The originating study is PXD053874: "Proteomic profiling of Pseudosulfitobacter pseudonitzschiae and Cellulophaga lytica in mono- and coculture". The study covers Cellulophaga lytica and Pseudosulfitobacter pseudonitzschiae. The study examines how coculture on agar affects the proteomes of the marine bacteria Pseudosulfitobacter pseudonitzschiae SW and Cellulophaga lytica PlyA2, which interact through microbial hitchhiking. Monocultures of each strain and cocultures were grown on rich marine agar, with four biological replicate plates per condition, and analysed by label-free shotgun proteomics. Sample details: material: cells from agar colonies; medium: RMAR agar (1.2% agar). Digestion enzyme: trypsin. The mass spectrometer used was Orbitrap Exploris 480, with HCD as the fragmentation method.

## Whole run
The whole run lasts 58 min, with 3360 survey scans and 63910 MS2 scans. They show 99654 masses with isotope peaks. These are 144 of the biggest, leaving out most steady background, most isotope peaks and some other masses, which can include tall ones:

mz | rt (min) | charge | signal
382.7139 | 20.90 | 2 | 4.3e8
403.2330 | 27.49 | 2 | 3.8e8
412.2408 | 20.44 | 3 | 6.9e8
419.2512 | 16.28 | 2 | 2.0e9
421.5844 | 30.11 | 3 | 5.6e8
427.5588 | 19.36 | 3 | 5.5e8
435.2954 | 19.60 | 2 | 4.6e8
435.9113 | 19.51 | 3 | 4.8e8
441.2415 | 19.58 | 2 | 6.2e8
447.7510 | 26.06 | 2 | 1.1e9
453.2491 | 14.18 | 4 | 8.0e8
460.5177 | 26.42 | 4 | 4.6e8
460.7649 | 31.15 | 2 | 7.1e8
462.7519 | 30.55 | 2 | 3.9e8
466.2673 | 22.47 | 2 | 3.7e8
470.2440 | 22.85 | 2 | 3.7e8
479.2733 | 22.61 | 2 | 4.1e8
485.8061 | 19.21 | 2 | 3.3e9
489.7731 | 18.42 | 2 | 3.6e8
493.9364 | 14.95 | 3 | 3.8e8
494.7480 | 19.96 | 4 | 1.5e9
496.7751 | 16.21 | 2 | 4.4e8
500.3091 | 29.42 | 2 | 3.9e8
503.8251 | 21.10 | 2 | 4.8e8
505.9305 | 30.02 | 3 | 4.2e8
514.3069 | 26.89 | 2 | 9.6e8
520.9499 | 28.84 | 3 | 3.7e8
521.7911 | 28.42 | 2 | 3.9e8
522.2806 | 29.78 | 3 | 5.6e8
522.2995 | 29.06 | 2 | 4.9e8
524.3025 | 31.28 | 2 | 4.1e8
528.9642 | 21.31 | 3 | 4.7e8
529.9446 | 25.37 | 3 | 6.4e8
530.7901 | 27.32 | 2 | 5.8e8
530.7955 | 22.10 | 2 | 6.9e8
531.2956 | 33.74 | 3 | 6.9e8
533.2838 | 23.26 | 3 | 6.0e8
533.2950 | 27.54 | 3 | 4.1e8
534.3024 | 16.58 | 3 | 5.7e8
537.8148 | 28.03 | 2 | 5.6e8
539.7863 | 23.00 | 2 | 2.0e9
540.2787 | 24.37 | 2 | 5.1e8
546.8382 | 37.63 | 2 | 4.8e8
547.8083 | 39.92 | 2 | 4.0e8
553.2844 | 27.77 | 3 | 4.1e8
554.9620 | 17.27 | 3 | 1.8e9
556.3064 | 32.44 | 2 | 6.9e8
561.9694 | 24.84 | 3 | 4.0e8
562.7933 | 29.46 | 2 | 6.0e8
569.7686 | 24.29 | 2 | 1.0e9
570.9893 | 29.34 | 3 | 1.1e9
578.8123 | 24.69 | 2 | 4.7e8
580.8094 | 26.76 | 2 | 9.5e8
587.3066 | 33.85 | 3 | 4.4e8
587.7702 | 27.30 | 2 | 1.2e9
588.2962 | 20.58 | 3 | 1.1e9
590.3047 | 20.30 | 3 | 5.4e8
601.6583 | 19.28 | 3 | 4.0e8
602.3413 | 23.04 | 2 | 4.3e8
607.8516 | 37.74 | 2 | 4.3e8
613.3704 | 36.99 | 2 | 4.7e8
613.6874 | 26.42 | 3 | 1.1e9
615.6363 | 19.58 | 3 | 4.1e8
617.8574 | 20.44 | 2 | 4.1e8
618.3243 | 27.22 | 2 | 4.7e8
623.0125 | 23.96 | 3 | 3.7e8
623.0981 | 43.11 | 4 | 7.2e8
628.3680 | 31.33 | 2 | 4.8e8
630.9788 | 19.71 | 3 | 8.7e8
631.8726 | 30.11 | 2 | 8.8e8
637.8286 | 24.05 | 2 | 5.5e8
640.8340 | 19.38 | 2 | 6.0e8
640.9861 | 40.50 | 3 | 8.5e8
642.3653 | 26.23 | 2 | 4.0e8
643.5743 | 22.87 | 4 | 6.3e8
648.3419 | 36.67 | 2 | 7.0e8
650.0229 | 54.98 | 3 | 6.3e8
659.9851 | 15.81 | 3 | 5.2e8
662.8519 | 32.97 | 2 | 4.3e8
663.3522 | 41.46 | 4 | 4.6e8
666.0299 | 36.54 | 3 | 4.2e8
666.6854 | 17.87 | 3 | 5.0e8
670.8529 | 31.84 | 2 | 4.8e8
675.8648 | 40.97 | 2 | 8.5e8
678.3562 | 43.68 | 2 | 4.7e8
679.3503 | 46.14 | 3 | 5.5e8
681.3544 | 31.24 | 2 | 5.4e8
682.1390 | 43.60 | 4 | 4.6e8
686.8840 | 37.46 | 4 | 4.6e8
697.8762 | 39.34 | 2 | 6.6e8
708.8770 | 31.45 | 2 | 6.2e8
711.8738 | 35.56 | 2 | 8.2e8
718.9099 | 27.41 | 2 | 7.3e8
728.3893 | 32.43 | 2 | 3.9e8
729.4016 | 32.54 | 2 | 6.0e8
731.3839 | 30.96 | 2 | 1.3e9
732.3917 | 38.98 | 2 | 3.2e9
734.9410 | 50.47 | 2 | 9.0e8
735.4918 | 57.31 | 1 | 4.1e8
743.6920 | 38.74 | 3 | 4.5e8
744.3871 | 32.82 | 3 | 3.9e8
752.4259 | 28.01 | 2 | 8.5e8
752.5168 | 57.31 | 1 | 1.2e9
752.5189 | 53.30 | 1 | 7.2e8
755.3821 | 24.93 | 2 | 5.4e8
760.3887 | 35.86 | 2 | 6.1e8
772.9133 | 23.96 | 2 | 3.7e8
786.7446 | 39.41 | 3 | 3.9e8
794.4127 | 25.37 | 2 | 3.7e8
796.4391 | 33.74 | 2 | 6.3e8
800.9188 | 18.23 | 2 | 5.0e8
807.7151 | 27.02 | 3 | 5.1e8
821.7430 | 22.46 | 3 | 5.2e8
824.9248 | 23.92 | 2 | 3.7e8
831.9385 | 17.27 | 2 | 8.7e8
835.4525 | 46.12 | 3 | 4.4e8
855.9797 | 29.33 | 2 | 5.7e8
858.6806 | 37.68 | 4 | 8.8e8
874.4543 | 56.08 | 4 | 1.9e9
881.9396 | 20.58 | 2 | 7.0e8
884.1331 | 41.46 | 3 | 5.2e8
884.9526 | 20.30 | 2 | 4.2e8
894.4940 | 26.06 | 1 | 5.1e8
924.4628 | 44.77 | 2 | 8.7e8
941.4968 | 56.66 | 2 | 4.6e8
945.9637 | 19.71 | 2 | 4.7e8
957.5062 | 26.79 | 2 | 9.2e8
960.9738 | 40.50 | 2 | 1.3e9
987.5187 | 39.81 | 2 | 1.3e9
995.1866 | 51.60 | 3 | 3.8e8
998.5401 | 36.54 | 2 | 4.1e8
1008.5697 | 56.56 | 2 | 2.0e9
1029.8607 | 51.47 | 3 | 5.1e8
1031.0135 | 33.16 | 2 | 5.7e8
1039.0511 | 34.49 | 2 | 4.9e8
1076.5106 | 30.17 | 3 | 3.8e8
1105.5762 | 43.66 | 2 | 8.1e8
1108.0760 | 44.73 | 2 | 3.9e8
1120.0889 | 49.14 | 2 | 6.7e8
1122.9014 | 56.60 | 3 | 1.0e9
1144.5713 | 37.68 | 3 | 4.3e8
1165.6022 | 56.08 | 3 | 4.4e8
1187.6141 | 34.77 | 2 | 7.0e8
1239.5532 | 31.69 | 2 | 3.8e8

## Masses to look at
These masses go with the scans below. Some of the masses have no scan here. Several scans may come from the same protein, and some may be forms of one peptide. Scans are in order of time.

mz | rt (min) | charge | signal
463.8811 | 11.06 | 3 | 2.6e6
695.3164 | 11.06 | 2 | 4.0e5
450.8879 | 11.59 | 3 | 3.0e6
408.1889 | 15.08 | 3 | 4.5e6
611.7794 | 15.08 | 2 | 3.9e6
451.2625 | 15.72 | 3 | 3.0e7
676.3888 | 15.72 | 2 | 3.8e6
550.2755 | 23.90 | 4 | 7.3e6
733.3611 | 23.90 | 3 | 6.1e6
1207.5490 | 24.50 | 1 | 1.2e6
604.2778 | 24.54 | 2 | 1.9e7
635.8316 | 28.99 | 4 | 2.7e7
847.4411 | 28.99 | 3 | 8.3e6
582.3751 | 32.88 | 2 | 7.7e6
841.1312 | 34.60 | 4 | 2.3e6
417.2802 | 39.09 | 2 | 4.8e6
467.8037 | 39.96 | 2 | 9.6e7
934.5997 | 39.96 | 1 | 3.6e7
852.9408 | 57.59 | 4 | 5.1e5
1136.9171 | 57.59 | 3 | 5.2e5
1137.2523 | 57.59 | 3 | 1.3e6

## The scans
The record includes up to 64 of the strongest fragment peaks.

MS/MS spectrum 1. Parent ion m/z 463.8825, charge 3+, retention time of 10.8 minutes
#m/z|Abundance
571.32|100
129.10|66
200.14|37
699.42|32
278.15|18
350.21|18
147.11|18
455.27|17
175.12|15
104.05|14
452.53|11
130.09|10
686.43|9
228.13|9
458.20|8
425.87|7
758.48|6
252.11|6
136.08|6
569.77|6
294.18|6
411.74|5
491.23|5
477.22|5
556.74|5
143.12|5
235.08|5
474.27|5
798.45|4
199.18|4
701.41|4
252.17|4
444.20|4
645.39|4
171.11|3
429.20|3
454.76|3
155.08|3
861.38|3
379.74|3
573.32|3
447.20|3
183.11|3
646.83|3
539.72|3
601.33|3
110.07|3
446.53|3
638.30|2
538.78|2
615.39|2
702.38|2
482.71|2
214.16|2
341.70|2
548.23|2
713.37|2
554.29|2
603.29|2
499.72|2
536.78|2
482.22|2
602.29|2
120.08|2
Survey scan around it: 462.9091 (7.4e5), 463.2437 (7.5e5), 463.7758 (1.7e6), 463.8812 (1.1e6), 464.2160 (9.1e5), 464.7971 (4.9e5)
Likeliest peptide: NHEEDRSIMMK
How sure: near certain, 99%
Protein: Uncharacterized protein (Celly_1163, F0RG25)
Peak annotations: y1 (147.11), y2 (278.15), y9^2 (569.77), y10^2 (638.30), y10^3 (425.87), b2 (252.11), b8^2 (491.23), b9^2 (556.74), y1-H2O (129.10), y1-NH3 (130.09), b2-NH3 (235.08), b8-H2O^2 (482.22), b8-NH3^2 (482.71), b9-NH3^2 (548.23), precursor-NH3^3 (458.20), Imm-M (104.05), Imm-H (110.07)

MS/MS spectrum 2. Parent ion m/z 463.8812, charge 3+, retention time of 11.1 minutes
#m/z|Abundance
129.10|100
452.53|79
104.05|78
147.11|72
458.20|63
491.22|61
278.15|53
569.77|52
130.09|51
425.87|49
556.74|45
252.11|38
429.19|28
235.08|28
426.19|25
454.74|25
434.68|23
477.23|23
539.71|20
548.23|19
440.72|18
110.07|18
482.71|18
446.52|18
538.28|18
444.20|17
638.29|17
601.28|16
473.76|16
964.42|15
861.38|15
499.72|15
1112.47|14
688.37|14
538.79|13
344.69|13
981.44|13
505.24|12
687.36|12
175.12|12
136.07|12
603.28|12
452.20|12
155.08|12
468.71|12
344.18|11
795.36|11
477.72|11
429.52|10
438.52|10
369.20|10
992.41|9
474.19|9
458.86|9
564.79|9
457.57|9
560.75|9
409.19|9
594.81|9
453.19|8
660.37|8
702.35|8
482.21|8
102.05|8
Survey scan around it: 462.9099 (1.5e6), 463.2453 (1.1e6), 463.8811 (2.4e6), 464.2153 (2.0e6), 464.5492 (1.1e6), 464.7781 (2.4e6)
Same precursor as scan 1 and at about the same time. Recurring here: that scan's b2, b8^2, b9^2, y1, y2, y9^2, y10^2 and y10^3.
Likeliest peptide: NHEEDRSIMMK
How sure: near certain, 99%
Protein: Uncharacterized protein (Celly_1163, F0RG25)
Peak annotations: y1 (147.11), y2 (278.15), y3 (409.19), y7^2 (440.72), y8^2 (505.24), y9^2 (569.77), y10^2 (638.29), y10^3 (425.87), b2 (252.11), b7^2 (434.68), b8 (981.44), b8^2 (491.22), b9 (1112.47), b9^2 (556.74), y1-H2O (129.10), y1-NH3 (130.09), b2-NH3 (235.08), b8-NH3 (964.42), b8-NH3^2 (482.71), b9-NH3^2 (548.23), precursor-NH3^3 (458.20), Imm-E (102.05), Imm-M (104.05), Imm-H (110.07)

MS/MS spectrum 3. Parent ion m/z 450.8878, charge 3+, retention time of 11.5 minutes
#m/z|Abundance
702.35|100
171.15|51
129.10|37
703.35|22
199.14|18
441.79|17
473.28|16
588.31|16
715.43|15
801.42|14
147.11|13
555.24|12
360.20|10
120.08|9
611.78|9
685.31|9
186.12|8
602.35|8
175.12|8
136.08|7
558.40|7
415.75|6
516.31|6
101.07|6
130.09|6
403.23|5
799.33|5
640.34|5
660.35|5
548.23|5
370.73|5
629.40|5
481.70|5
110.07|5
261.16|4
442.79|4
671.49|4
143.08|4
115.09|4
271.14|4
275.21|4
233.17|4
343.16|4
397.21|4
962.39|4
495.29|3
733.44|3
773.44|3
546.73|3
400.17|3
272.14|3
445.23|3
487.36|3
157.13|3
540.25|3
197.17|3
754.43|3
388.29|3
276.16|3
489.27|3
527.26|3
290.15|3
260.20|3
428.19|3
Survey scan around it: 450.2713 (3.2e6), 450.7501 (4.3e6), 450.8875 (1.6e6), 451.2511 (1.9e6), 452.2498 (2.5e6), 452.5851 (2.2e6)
Likeliest peptide: KLFYNHEEDR
How sure: very likely, 95%
Protein: Uncharacterized protein (Celly_1163, F0RG25)
Peak annotations: y1 (175.12), y2 (290.15), y4 (548.23), y6 (799.33), y6^2 (400.17), y7 (962.39), y7^2 (481.70), y8^2 (555.24), y9^2 (611.78), y2-H2O (272.14), y8-NH3^2 (546.73), b3-H2O^2 (186.12), Imm-H (110.07), Imm-F (120.08), Imm-Y (136.08)

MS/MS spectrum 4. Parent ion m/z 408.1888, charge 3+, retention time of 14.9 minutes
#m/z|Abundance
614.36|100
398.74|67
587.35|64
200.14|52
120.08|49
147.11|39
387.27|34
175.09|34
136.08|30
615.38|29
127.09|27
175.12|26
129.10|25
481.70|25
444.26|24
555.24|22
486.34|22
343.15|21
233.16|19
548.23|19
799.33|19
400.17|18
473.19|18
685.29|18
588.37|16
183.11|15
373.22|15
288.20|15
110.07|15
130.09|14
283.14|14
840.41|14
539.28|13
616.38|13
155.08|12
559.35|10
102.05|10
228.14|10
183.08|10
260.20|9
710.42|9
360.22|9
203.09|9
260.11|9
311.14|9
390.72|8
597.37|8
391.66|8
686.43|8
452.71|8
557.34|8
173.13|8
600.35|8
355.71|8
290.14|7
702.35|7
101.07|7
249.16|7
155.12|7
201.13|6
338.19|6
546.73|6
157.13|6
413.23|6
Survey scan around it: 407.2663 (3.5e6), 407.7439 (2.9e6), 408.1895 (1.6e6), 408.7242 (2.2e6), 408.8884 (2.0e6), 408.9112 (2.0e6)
Against scan 3, this peptide measures about 128.10 Da lighter. Shared peaks include that scan's y1, y2, y4, y6, y6^2, y7^2 and y8^2.
Likeliest peptide: LFYNHEEDR
How sure: near certain, 99%
Protein: Uncharacterized protein (Celly_1163, F0RG25)
Peak annotations: y1 (175.12), y2 (290.14), y4 (548.23), y5 (685.29), y5^2 (343.15), y6 (799.33), y6^2 (400.17), y7^2 (481.70), y8^2 (555.24), y6-NH3^2 (391.66), y7-NH3^2 (473.19), y8-NH3^2 (546.73), a2 (233.16), Imm-E (102.05), Imm-H (110.07), Imm-F (120.08), Imm-Y (136.08)
Looks chimeric with: AMGLAPTR (2+, m/z 408.73): b2 (203.09), b3 (260.11), y3 (373.22), y4 (444.26), y5 (557.34), y6 (614.36)

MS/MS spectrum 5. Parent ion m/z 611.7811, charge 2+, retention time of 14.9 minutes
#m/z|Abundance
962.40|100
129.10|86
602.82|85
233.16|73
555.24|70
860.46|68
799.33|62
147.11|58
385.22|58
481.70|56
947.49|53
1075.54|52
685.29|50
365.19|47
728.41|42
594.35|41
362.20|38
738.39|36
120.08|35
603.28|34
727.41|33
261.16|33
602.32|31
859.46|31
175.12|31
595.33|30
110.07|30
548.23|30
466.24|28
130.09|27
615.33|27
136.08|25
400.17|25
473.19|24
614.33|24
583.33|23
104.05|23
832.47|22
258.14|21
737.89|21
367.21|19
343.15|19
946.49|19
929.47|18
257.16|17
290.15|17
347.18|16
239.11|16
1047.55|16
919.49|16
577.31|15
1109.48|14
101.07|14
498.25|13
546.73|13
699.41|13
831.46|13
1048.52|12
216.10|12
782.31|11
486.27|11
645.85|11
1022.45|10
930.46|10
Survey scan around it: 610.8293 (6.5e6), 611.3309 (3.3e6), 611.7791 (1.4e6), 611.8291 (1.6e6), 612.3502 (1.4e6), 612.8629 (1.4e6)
Same neutral mass as scan 4, at another charge and at about the same time. Recurring here: scan 4's y2, y4, y5, y5^2, y6, y6^2, y7^2 and y8^2.
Likeliest peptide: LFYNHEEDR
How sure: near certain, 99%
Protein: Uncharacterized protein (Celly_1163, F0RG25)
Peak annotations: y1 (175.12), y2 (290.15), y4 (548.23), y5 (685.29), y5^2 (343.15), y6 (799.33), y6^2 (400.17), y7 (962.40), y7^2 (481.70), y8^2 (555.24), b2 (261.16), y6-NH3 (782.31), y7-NH3^2 (473.19), y8-NH3^2 (546.73), a2 (233.16), Imm-H (110.07), Imm-F (120.08), Imm-Y (136.08)

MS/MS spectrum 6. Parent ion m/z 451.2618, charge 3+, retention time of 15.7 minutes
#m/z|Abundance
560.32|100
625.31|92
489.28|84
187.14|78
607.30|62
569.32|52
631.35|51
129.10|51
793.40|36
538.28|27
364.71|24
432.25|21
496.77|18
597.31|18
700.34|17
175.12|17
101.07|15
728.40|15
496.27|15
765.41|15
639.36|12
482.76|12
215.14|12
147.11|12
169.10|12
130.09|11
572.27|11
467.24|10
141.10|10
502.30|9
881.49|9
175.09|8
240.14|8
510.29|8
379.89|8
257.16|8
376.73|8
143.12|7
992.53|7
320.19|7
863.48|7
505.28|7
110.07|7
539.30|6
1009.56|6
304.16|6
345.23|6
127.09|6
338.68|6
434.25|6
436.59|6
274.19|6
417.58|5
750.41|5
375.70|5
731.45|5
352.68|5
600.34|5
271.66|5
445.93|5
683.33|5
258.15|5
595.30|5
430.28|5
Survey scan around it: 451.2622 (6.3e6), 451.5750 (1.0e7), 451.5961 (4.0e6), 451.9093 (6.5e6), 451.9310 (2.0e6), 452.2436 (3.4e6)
Likeliest peptide: TIKQELHNLQK
How sure: near certain, 99%
Protein: Uncharacterized protein (Celly_1163, F0RG25)
Peak annotations: y1 (147.11), y4 (502.30), y5 (639.36), y5^2 (320.19), y6^2 (376.73), y7 (881.49), y8^2 (505.28), y9^2 (569.32), y9^3 (379.89), y10^3 (417.58), b2 (215.14), b5 (600.34), b8^2 (482.76), b9^2 (539.30), y1-H2O (129.10), y1-NH3 (130.09), y2-H2O (257.16), y2-NH3 (258.15), y7-H2O (863.48), y8-H2O^2 (496.27), y8-NH3^2 (496.77), y9-H2O^2 (560.32), a2 (187.14), Imm-Q (101.07), Imm-H (110.07)
Looks chimeric with: RFYASPAAGSAVR (3+, m/z 451.58): y1 (175.12), y2 (274.19), y4 (432.25), b3 (467.24), y5 (489.28), b4 (538.28), b5 (625.31), y7 (631.35), y8 (728.40), b7 (793.40)

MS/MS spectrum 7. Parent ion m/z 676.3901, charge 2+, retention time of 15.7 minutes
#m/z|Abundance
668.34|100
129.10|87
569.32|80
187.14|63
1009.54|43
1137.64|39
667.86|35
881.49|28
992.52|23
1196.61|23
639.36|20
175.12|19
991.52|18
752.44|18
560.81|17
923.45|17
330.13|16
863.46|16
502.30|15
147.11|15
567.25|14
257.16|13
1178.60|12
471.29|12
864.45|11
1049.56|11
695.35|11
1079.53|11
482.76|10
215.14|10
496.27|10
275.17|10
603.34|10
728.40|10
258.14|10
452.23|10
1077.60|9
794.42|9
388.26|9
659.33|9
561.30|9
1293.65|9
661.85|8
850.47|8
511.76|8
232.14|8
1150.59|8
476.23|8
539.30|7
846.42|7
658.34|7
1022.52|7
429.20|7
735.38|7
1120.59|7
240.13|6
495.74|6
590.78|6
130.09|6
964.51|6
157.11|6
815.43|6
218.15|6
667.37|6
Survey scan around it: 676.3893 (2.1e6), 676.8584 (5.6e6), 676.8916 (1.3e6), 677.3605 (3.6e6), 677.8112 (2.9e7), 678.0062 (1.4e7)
The same neutral mass as scan 6, at another charge and at about the same time. Recurring here: scan 6's b2, b8^2, b9^2, y1, y4, y5, y7 and y9^2.
Likeliest peptide: TIKQELHNLQK
How sure: near certain, 99%
Protein: Uncharacterized protein (Celly_1163, F0RG25)
Peak annotations: y1 (147.11), y2 (275.17), y3 (388.26), y4 (502.30), y5 (639.36), y6 (752.44), y7 (881.49), y8 (1009.54), y9 (1137.64), y9^2 (569.32), b2 (215.14), b4 (471.29), b7 (850.47), b8 (964.51), b8^2 (482.76), b9 (1077.60), b9^2 (539.30), b10^2 (603.34), y1-H2O (129.10), y1-NH3 (130.09), y2-H2O (257.16), y2-NH3 (258.14), y7-H2O (863.46), y7-NH3 (864.45), y8-H2O (991.52), y8-NH3 (992.52), y8-H2O^2 (496.27), y9-NH3 (1120.59), y9-NH3^2 (560.81), a2 (187.14)
Looks chimeric with: RFYASPAAGSAVR (2+, m/z 676.86): y1 (175.12), y8 (728.40), y9 (815.43), b11 (1079.53), b12 (1178.60), y12 (1196.61)

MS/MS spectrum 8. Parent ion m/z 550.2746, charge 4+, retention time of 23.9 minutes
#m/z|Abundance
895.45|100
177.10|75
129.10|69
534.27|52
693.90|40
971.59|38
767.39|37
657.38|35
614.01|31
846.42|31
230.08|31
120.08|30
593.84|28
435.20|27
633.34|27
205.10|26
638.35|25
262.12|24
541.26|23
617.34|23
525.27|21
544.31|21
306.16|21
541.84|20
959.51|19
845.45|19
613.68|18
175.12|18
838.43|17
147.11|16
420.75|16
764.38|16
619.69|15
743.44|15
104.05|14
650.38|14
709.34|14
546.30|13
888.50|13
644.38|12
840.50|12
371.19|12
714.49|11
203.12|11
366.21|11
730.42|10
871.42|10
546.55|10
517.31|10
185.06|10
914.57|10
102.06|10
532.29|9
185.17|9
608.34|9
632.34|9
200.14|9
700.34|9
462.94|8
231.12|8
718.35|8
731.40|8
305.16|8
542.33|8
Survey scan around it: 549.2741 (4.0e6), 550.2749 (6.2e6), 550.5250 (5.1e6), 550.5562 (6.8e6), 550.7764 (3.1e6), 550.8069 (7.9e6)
Likeliest peptide: QELHNLQKENAEMVVEMR
How sure: very likely, 90%
Protein: Uncharacterized protein (Celly_1163, F0RG25)
Peak annotations: y1 (175.12), y2 (306.16), y3 (435.20), y4 (534.27), y5 (633.34), y6 (764.38), b3 (371.19), b6-NH3 (718.35), b7-NH3 (846.42), b12-NH3^2 (709.34), Imm-E (102.06), Imm-M (104.05)

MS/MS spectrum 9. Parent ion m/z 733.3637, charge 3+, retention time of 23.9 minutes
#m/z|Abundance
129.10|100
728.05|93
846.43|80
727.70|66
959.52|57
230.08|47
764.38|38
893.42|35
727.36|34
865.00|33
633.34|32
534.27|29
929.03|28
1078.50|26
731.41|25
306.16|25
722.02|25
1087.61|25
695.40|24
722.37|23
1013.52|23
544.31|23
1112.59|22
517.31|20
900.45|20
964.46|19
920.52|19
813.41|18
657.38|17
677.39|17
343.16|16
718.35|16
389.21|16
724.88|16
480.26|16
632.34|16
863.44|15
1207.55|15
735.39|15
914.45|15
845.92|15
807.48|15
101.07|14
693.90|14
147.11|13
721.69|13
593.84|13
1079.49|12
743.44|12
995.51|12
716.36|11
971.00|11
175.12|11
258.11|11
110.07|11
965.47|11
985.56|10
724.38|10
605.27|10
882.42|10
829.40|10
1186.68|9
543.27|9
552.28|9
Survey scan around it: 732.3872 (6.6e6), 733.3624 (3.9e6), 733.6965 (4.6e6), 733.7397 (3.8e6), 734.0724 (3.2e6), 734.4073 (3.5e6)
Same neutral mass as scan 8, in a different charge state and at about the same time. Recurring here: scan 8's y1, y2, y4, y5 and y6.
Likeliest peptide: QELHNLQKENAEMVVEMR
How sure: near certain, 99%
Protein: Uncharacterized protein (Celly_1163, F0RG25)
Peak annotations: y1 (175.12), y2 (306.16), y4 (534.27), y5 (633.34), y6 (764.38), y7 (893.42), y8 (964.46), y9 (1078.50), y10 (1207.55), y14^2 (845.92), y15^2 (914.45), b2 (258.11), b7 (863.44), b5-NH3 (605.27), b6-NH3 (718.35), b9-NH3^2 (552.28), a1 (101.07), precursor-H2O^3 (727.36), Imm-H (110.07), precursor-H2O^3 iso1 (727.70)

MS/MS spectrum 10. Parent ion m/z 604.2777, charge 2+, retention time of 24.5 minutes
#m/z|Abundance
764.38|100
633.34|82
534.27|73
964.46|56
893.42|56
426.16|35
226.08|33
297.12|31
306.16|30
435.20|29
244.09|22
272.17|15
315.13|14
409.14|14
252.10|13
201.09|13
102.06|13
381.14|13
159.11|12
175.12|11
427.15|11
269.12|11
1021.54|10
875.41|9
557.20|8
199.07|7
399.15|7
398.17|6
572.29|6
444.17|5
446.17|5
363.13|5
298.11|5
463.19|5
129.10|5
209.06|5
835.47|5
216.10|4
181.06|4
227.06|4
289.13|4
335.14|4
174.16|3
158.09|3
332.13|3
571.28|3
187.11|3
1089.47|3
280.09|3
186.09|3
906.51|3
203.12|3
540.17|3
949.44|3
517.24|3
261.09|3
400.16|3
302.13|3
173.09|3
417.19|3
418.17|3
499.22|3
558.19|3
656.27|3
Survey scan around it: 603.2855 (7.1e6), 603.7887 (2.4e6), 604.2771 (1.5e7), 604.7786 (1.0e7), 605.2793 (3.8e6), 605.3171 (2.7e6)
Relative to scan 9, the neutral mass is about 990.53 Da lighter. Recurring here: scan 9's y1, y2, y4, y5, y6, y7 and y8.
Likeliest peptide: ENAEMVVEMR
How sure: near certain, 99%
Protein: Uncharacterized protein (Celly_1163, F0RG25)
Peak annotations: y1 (175.12), y2 (306.16), y3 (435.20), y4 (534.27), y5 (633.34), y6 (764.38), y7 (893.42), y8 (964.46), b2 (244.09), b3 (315.13), b4 (444.17), y1-NH3 (158.09), y2-NH3 (289.13), y3-H2O (417.19), y3-NH3 (418.17), y4-NH3 (517.24), y7-H2O (875.41), b2-H2O (226.08), b2-NH3 (227.06), b3-H2O (297.12), b3-NH3 (298.11), b4-H2O (426.16), b4-NH3 (427.15), b5-H2O (557.20), b6-H2O (656.27), a1 (102.06), a2 (216.10), AE-CO internal (173.09), NA internal (186.09), AE internal (201.09), EM internal (261.09), AEM internal (332.13)

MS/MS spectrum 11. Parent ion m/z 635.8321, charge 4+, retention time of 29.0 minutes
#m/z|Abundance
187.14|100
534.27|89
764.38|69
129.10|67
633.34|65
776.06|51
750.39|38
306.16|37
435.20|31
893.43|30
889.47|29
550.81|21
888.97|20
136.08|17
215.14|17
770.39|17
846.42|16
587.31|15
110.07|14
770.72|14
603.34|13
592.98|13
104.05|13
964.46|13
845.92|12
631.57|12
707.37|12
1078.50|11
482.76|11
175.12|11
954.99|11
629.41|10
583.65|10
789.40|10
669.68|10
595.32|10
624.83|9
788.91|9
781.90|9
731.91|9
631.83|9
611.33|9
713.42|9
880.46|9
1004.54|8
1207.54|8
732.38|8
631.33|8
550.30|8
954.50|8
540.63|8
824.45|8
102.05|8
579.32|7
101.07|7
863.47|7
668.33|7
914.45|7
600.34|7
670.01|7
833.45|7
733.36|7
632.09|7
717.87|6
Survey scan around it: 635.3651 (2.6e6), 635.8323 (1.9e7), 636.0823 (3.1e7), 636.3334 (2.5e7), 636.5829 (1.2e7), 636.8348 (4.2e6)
Compared with scan 8, the neutral mass is about 342.23 Da heavier. The peaks in common include scan 8's y1, y2, y3, y4, y5 and y6. Shifted by that mass: that scan's b3 to 713.42 (b6 here).
Likeliest peptide: TIKQELHNLQKENAEMVVEMR
How sure: near certain, 99%
Protein: Uncharacterized protein (Celly_1163, F0RG25)
Peak annotations: y1 (175.12), y2 (306.16), y3 (435.20), y4 (534.27), y5 (633.34), y6 (764.38), y7 (893.43), y8 (964.46), y9 (1078.50), y10 (1207.54), y11^2 (668.33), y14^2 (845.92), y15^2 (914.45), y18^3 (733.36), y19^3 (776.06), b2 (215.14), b5 (600.34), b6 (713.42), b8^2 (482.76), b10^2 (603.34), b12^2 (731.91), b14^2 (824.45), b15^2 (888.97), b15^3 (592.98), b16^2 (954.50), b17^3 (669.68), b20^3 (789.40), b7-NH3 (833.45), b15-NH3^2 (880.46), a2 (187.14), precursor-H2O^4 (631.33), precursor-NH3^4 (631.57), Imm-Q (101.07), Imm-E (102.05), Imm-M (104.05), Imm-H (110.07), y14^2 iso1 (846.42), b15^2 iso1 (889.47), b16^2 iso1 (954.99)

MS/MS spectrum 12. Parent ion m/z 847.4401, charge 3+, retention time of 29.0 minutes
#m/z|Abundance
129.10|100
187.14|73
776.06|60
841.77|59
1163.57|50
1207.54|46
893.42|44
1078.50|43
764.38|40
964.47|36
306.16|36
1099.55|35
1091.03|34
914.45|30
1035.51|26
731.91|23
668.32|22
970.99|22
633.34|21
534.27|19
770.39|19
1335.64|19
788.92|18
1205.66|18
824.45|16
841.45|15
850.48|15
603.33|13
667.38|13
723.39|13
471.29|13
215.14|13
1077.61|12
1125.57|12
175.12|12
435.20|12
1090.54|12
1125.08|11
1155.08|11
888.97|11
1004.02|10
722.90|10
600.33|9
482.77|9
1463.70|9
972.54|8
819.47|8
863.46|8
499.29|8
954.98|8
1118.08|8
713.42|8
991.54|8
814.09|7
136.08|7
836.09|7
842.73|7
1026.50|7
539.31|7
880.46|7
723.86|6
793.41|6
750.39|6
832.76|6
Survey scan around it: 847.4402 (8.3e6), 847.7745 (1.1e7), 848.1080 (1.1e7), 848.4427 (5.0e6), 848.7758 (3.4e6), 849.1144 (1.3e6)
The same neutral mass as scan 11, in a different charge state and at about the same time. Shared peaks include scan 11's y6, y7, y8, y9, y10, y11^2, y15^2 and y19^3.
Likeliest peptide: TIKQELHNLQKENAEMVVEMR
How sure: near certain, 99%
Protein: Uncharacterized protein (Celly_1163, F0RG25)
Peak annotations: y1 (175.12), y2 (306.16), y3 (435.20), y4 (534.27), y5 (633.34), y6 (764.38), y7 (893.42), y8 (964.47), y9 (1078.50), y10 (1207.54), y11 (1335.64), y11^2 (668.32), y12 (1463.70), y15^2 (914.45), y16^2 (970.99), y17^2 (1035.51), y18^2 (1099.55), y19^2 (1163.57), y19^3 (776.06), b2 (215.14), b4 (471.29), b5 (600.33), b6 (713.42), b7 (850.48), b8^2 (482.77), b9 (1077.61), b9^2 (539.31), b10 (1205.66), b10^2 (603.33), b11^2 (667.38), b12^2 (731.91), b13^2 (788.92), b14^2 (824.45), b15^2 (888.97), b17^2 (1004.02), b19^2 (1118.08), y17-H2O^2 (1026.50), y18-H2O^2 (1090.54), y18-NH3^2 (1091.03), y19-NH3^2 (1155.08), b12-H2O^2 (722.90), b12-NH3^2 (723.39), b15-NH3^2 (880.46), a2 (187.14), precursor-NH3^3 (841.77), IKQE internal (499.29)

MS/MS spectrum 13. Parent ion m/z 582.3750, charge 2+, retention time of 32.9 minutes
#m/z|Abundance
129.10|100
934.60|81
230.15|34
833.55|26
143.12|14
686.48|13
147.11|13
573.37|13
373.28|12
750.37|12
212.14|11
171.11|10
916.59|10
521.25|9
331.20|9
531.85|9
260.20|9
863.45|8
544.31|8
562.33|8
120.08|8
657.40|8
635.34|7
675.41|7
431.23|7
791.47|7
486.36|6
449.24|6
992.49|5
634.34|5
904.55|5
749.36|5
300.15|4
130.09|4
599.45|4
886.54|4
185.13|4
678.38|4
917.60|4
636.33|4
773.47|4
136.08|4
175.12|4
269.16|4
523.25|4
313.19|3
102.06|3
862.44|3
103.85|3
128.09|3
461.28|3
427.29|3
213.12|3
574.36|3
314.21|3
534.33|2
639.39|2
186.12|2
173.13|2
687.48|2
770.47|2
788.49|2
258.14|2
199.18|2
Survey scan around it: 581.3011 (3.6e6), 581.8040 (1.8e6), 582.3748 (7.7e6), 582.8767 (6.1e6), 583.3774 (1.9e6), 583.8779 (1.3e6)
Likeliest peptide: TKTFSLILLK
How sure: near certain, 99%
Protein: Uncharacterized protein (Celly_1163, F0RG25)
Peak annotations: y1 (147.11), y2 (260.20), y3 (373.28), y4 (486.36), y5 (599.45), y6 (686.48), y7 (833.55), y8 (934.60), y9^2 (531.85), b2 (230.15), b3 (331.20), b6 (678.38), b7 (791.47), b8 (904.55), y1-H2O (129.10), y1-NH3 (130.09), y8-H2O (916.59), b2-H2O (212.14), b2-NH3 (213.12), b3-H2O (313.19), b8-H2O (886.54), precursor-H2O^2 (573.37), SLI internal (314.21), SLIL internal (427.29), TFSL internal (449.24), FSLI internal (461.28), Imm-F (120.08)

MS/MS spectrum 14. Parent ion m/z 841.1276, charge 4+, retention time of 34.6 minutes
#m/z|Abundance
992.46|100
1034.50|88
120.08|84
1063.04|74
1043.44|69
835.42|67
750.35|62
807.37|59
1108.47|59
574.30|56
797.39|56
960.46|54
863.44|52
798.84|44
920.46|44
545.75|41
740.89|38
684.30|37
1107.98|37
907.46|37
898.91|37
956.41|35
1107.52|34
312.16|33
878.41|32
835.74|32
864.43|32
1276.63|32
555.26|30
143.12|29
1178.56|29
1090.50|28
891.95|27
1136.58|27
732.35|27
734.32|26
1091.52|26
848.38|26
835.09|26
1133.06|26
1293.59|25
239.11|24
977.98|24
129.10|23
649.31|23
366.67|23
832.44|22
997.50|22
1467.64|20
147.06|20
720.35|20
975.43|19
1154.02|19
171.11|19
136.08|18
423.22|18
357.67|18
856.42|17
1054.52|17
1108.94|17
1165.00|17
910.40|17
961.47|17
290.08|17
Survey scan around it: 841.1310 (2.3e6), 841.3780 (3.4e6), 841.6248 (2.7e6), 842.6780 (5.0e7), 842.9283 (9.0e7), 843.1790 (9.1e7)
Likeliest peptide: RYNNTTLGNLEC[+71.0371]DTVEC[+71.0371]DAFYLENHER
How sure: very likely, 90%
Protein: Uncharacterized protein (Celly_1163, F0RG25)
Peak annotations: y4 (555.26), y5 (684.30), y6 (797.39), y7 (960.46), y8 (1107.52), y9 (1178.56), y10 (1293.59), y11 (1467.64), y11^2 (734.32), y12^2 (798.84), y13^2 (848.38), y14^2 (898.91), y15^2 (956.41), y16^2 (1043.44), b5 (649.31), b6 (750.35), b7 (863.44), b8 (920.46), b9 (1034.50), b10^2 (574.30), b11 (1276.63), y8-NH3 (1090.50), y8-NH3^2 (545.75), b6-H2O (732.35), b6-H2O^2 (366.67), b7-H2O^2 (423.22), LG-CO internal (143.12), LG internal (171.11), C[+71.0371]D internal (290.08), Imm-F (120.08), Imm-Y (136.08)

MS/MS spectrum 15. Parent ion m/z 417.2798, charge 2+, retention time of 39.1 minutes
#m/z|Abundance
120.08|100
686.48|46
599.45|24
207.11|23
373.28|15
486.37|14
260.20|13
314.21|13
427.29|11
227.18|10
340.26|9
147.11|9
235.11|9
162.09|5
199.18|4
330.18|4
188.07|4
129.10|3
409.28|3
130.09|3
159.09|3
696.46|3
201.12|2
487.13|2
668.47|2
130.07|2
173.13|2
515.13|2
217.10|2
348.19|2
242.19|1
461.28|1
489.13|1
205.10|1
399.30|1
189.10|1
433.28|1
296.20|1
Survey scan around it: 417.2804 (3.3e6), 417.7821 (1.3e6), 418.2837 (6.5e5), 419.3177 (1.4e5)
Relative to scan 13, the neutral mass is about 330.19 Da lighter. The peaks in common include scan 13's y1, y2, y3, y4, y5 and y6. Shifted by that mass: that scan's b6 to 348.19 (b3 here), b7 to 461.28 (b4 here).
Likeliest peptide: FSLILLK
How sure: near certain, 99%
Protein: Uncharacterized protein (Celly_1163, F0RG25)
Peak annotations: y1 (147.11), y2 (260.20), y3 (373.28), y4 (486.37), y5 (599.45), y6 (686.48), b2 (235.11), b3 (348.19), b4 (461.28), y1-H2O (129.10), y1-NH3 (130.09), y2-H2O (242.19), y6-H2O (668.47), b2-H2O (217.10), b3-H2O (330.18), a2 (207.11), SL-CO internal (173.13), LI-CO internal (199.18), SL internal (201.12), LI internal (227.18), SLI-H2O internal (296.20), SLI internal (314.21), LIL internal (340.26), SLIL internal (427.29), Imm-F (120.08)

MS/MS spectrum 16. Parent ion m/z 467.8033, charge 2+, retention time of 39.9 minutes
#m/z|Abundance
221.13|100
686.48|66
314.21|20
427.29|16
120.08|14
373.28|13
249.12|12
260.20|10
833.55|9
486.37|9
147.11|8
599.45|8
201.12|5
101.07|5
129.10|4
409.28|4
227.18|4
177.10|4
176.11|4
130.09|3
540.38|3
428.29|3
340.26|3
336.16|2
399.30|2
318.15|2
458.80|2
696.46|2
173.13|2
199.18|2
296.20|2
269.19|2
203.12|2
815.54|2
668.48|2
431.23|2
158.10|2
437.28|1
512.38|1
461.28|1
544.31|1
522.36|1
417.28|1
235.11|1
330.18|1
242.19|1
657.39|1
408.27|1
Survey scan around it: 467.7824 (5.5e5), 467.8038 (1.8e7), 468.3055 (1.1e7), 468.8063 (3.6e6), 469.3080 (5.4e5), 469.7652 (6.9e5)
Against scan 15, the neutral mass is about 101.05 Da heavier. Recurring here: that scan's y1, y2, y3, y4, y5 and y6. Moved by the same mass: scan 15's b2 to 336.16 (b3 here).
Likeliest peptide: TFSLILLK
How sure: near certain, 99%
Protein: Uncharacterized protein (Celly_1163, F0RG25)
Peak annotations: y1 (147.11), y2 (260.20), y3 (373.28), y4 (486.37), y5 (599.45), y6 (686.48), y7 (833.55), y7^2 (417.28), b2 (249.12), b3 (336.16), y1-H2O (129.10), y1-NH3 (130.09), y2-H2O (242.19), y7-H2O (815.54), y7-H2O^2 (408.27), b3-H2O (318.15), b4-H2O (431.23), b5-H2O (544.31), b6-H2O (657.39), a2 (221.13), precursor-H2O^2 (458.80), SL-CO internal (173.13), LI-CO internal (199.18), SL internal (201.12), LI internal (227.18), FS internal (235.11), SLI-H2O internal (296.20), SLI internal (314.21), LIL internal (340.26), SLIL internal (427.29), FSLI internal (461.28), Imm-F (120.08)

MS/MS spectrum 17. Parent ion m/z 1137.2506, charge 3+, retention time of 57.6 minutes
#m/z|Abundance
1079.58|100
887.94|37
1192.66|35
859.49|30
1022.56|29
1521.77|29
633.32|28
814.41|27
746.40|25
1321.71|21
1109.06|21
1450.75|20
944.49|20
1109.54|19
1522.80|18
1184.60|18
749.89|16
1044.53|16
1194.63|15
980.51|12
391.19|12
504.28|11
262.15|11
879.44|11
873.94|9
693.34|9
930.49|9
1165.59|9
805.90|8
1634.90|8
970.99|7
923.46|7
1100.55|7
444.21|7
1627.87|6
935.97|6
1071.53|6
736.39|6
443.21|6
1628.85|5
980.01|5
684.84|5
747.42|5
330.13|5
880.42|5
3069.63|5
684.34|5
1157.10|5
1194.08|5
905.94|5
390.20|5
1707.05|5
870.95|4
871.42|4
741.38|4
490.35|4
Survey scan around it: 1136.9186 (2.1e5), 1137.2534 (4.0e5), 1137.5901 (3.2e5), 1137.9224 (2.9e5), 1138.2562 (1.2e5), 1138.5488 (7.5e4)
Likeliest peptide: DKEELRNWISNLEFIAEELGYLIEIESR via the M+1 peak
How sure: near certain, 99%
Protein: Uncharacterized protein (Celly_1163, F0RG25)
Peak annotations: y2 (262.15), y3 (391.19), y4 (504.28), y5 (633.32), y6 (746.40), y7 (859.49), y8 (1022.56), y9 (1079.58), y10 (1192.66), y11 (1321.71), y12 (1450.75), y13 (1521.77), b8 (1071.53), b9 (1184.60), b11^2 (693.34), b12^2 (749.89), b13^2 (814.41), b14^2 (887.94), b15^2 (944.49), b16^2 (980.01), b17^2 (1044.53), b18^2 (1109.06), b19^2 (1165.59), b20^2 (1194.08), b11-H2O^2 (684.34), b11-NH3^2 (684.84), b12-NH3^2 (741.38), b13-NH3^2 (805.90), b14-NH3^2 (879.44), b15-NH3^2 (935.97), b16-H2O^2 (970.99), b18-NH3^2 (1100.55), AEE internal (330.13), LEF internal (390.20), IAEE internal (443.21), SNLE internal (444.21), b16^2 iso1 (980.51)

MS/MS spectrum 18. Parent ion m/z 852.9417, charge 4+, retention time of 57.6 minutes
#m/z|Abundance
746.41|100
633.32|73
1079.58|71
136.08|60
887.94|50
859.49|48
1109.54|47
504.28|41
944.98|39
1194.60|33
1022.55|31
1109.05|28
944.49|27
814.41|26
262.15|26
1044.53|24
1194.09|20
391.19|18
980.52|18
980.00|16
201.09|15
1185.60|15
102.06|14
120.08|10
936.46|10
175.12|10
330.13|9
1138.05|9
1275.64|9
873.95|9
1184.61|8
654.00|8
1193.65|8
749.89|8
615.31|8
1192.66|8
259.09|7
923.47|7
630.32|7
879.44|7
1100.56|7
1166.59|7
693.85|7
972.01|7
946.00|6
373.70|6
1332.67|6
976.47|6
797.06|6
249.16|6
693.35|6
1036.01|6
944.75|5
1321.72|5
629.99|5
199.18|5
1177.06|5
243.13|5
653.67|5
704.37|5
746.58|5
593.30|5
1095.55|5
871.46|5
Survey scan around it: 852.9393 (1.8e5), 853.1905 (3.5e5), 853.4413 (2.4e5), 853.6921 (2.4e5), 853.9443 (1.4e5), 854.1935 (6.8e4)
Likeliest peptide: DKEELRNWISNLEFIAEELGYLIEIESR
How sure: near certain, 99%
Protein: Uncharacterized protein (Celly_1163, F0RG25)
Peak annotations: y1 (175.12), y2 (262.15), y3 (391.19), y4 (504.28), y5 (633.32), y6 (746.41), y6^2 (373.70), y7 (859.49), y8 (1022.55), y9 (1079.58), y10 (1192.66), y11 (1321.72), b5 (615.31), b9 (1184.61), b11^2 (693.35), b12^2 (749.89), b13^2 (814.41), b14^2 (887.94), b15^2 (944.49), b15^3 (629.99), b16^2 (980.00), b16^3 (653.67), b17^2 (1044.53), b18^2 (1109.05), b20^2 (1194.09), b21^2 (1275.64), b9-H2O (1166.59), b14-NH3^2 (879.44), b17-NH3^2 (1036.01), b20-NH3^2 (1185.60), AE internal (201.09), EL internal (243.13), EE internal (259.09), AEE internal (330.13), Imm-E (102.06), Imm-F (120.08), Imm-Y (136.08), b15^3 iso1 (630.32), b16^3 iso1 (654.00), b11^2 iso1 (693.85), b15^2 iso1 (944.98), b18^2 iso1 (1109.54), b20^2 iso1 (1194.60)

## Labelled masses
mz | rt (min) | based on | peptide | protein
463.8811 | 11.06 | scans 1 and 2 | NHEEDRSIMMK | Uncharacterized protein (F0RG25)
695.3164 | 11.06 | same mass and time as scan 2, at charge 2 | NHEEDRSIMMK | Uncharacterized protein (F0RG25)
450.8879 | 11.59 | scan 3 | KLFYNHEEDR | Uncharacterized protein (F0RG25)
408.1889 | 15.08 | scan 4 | LFYNHEEDR | Uncharacterized protein (F0RG25)
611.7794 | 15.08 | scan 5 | LFYNHEEDR | Uncharacterized protein (F0RG25)
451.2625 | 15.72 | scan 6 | TIKQELHNLQK | Uncharacterized protein (F0RG25)
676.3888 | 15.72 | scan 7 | TIKQELHNLQK | Uncharacterized protein (F0RG25)
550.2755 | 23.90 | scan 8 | QELHNLQKENAEMVVEMR | Uncharacterized protein (F0RG25)
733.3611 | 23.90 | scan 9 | QELHNLQKENAEMVVEMR | Uncharacterized protein (F0RG25)
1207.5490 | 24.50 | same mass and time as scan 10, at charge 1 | ENAEMVVEMR | Uncharacterized protein (F0RG25)
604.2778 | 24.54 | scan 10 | ENAEMVVEMR | Uncharacterized protein (F0RG25)
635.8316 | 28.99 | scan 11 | TIKQELHNLQKENAEMVVEMR | Uncharacterized protein (F0RG25)
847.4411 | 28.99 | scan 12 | TIKQELHNLQKENAEMVVEMR | Uncharacterized protein (F0RG25)
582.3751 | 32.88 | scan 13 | TKTFSLILLK | Uncharacterized protein (F0RG25)
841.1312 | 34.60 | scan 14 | RYNNTTLGNLEC[+71.0371]DTVEC[+71.0371]DAFYLENHER | Uncharacterized protein (F0RG25)
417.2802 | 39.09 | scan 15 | FSLILLK | Uncharacterized protein (F0RG25)
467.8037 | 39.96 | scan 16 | TFSLILLK | Uncharacterized protein (F0RG25)
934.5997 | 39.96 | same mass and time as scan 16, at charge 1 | TFSLILLK | Uncharacterized protein (F0RG25)
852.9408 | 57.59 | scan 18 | DKEELRNWISNLEFIAEELGYLIEIESR | Uncharacterized protein (F0RG25)
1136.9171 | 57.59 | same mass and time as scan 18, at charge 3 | DKEELRNWISNLEFIAEELGYLIEIESR | Uncharacterized protein (F0RG25)
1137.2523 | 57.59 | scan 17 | DKEELRNWISNLEFIAEELGYLIEIESR via the M+1 peak | Uncharacterized protein (F0RG25)

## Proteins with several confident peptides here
- Scans 1, 2, 3, 4, 5, 6, 7, 8, 9, 10, 11, 12, 13, 14, 15, 16, 17 and 18: 12 peptides of Uncharacterized protein (Celly_1163, F0RG25). These scans cover residues 4-18, 20-47, 53-100 and 117-126 of its 128 residues.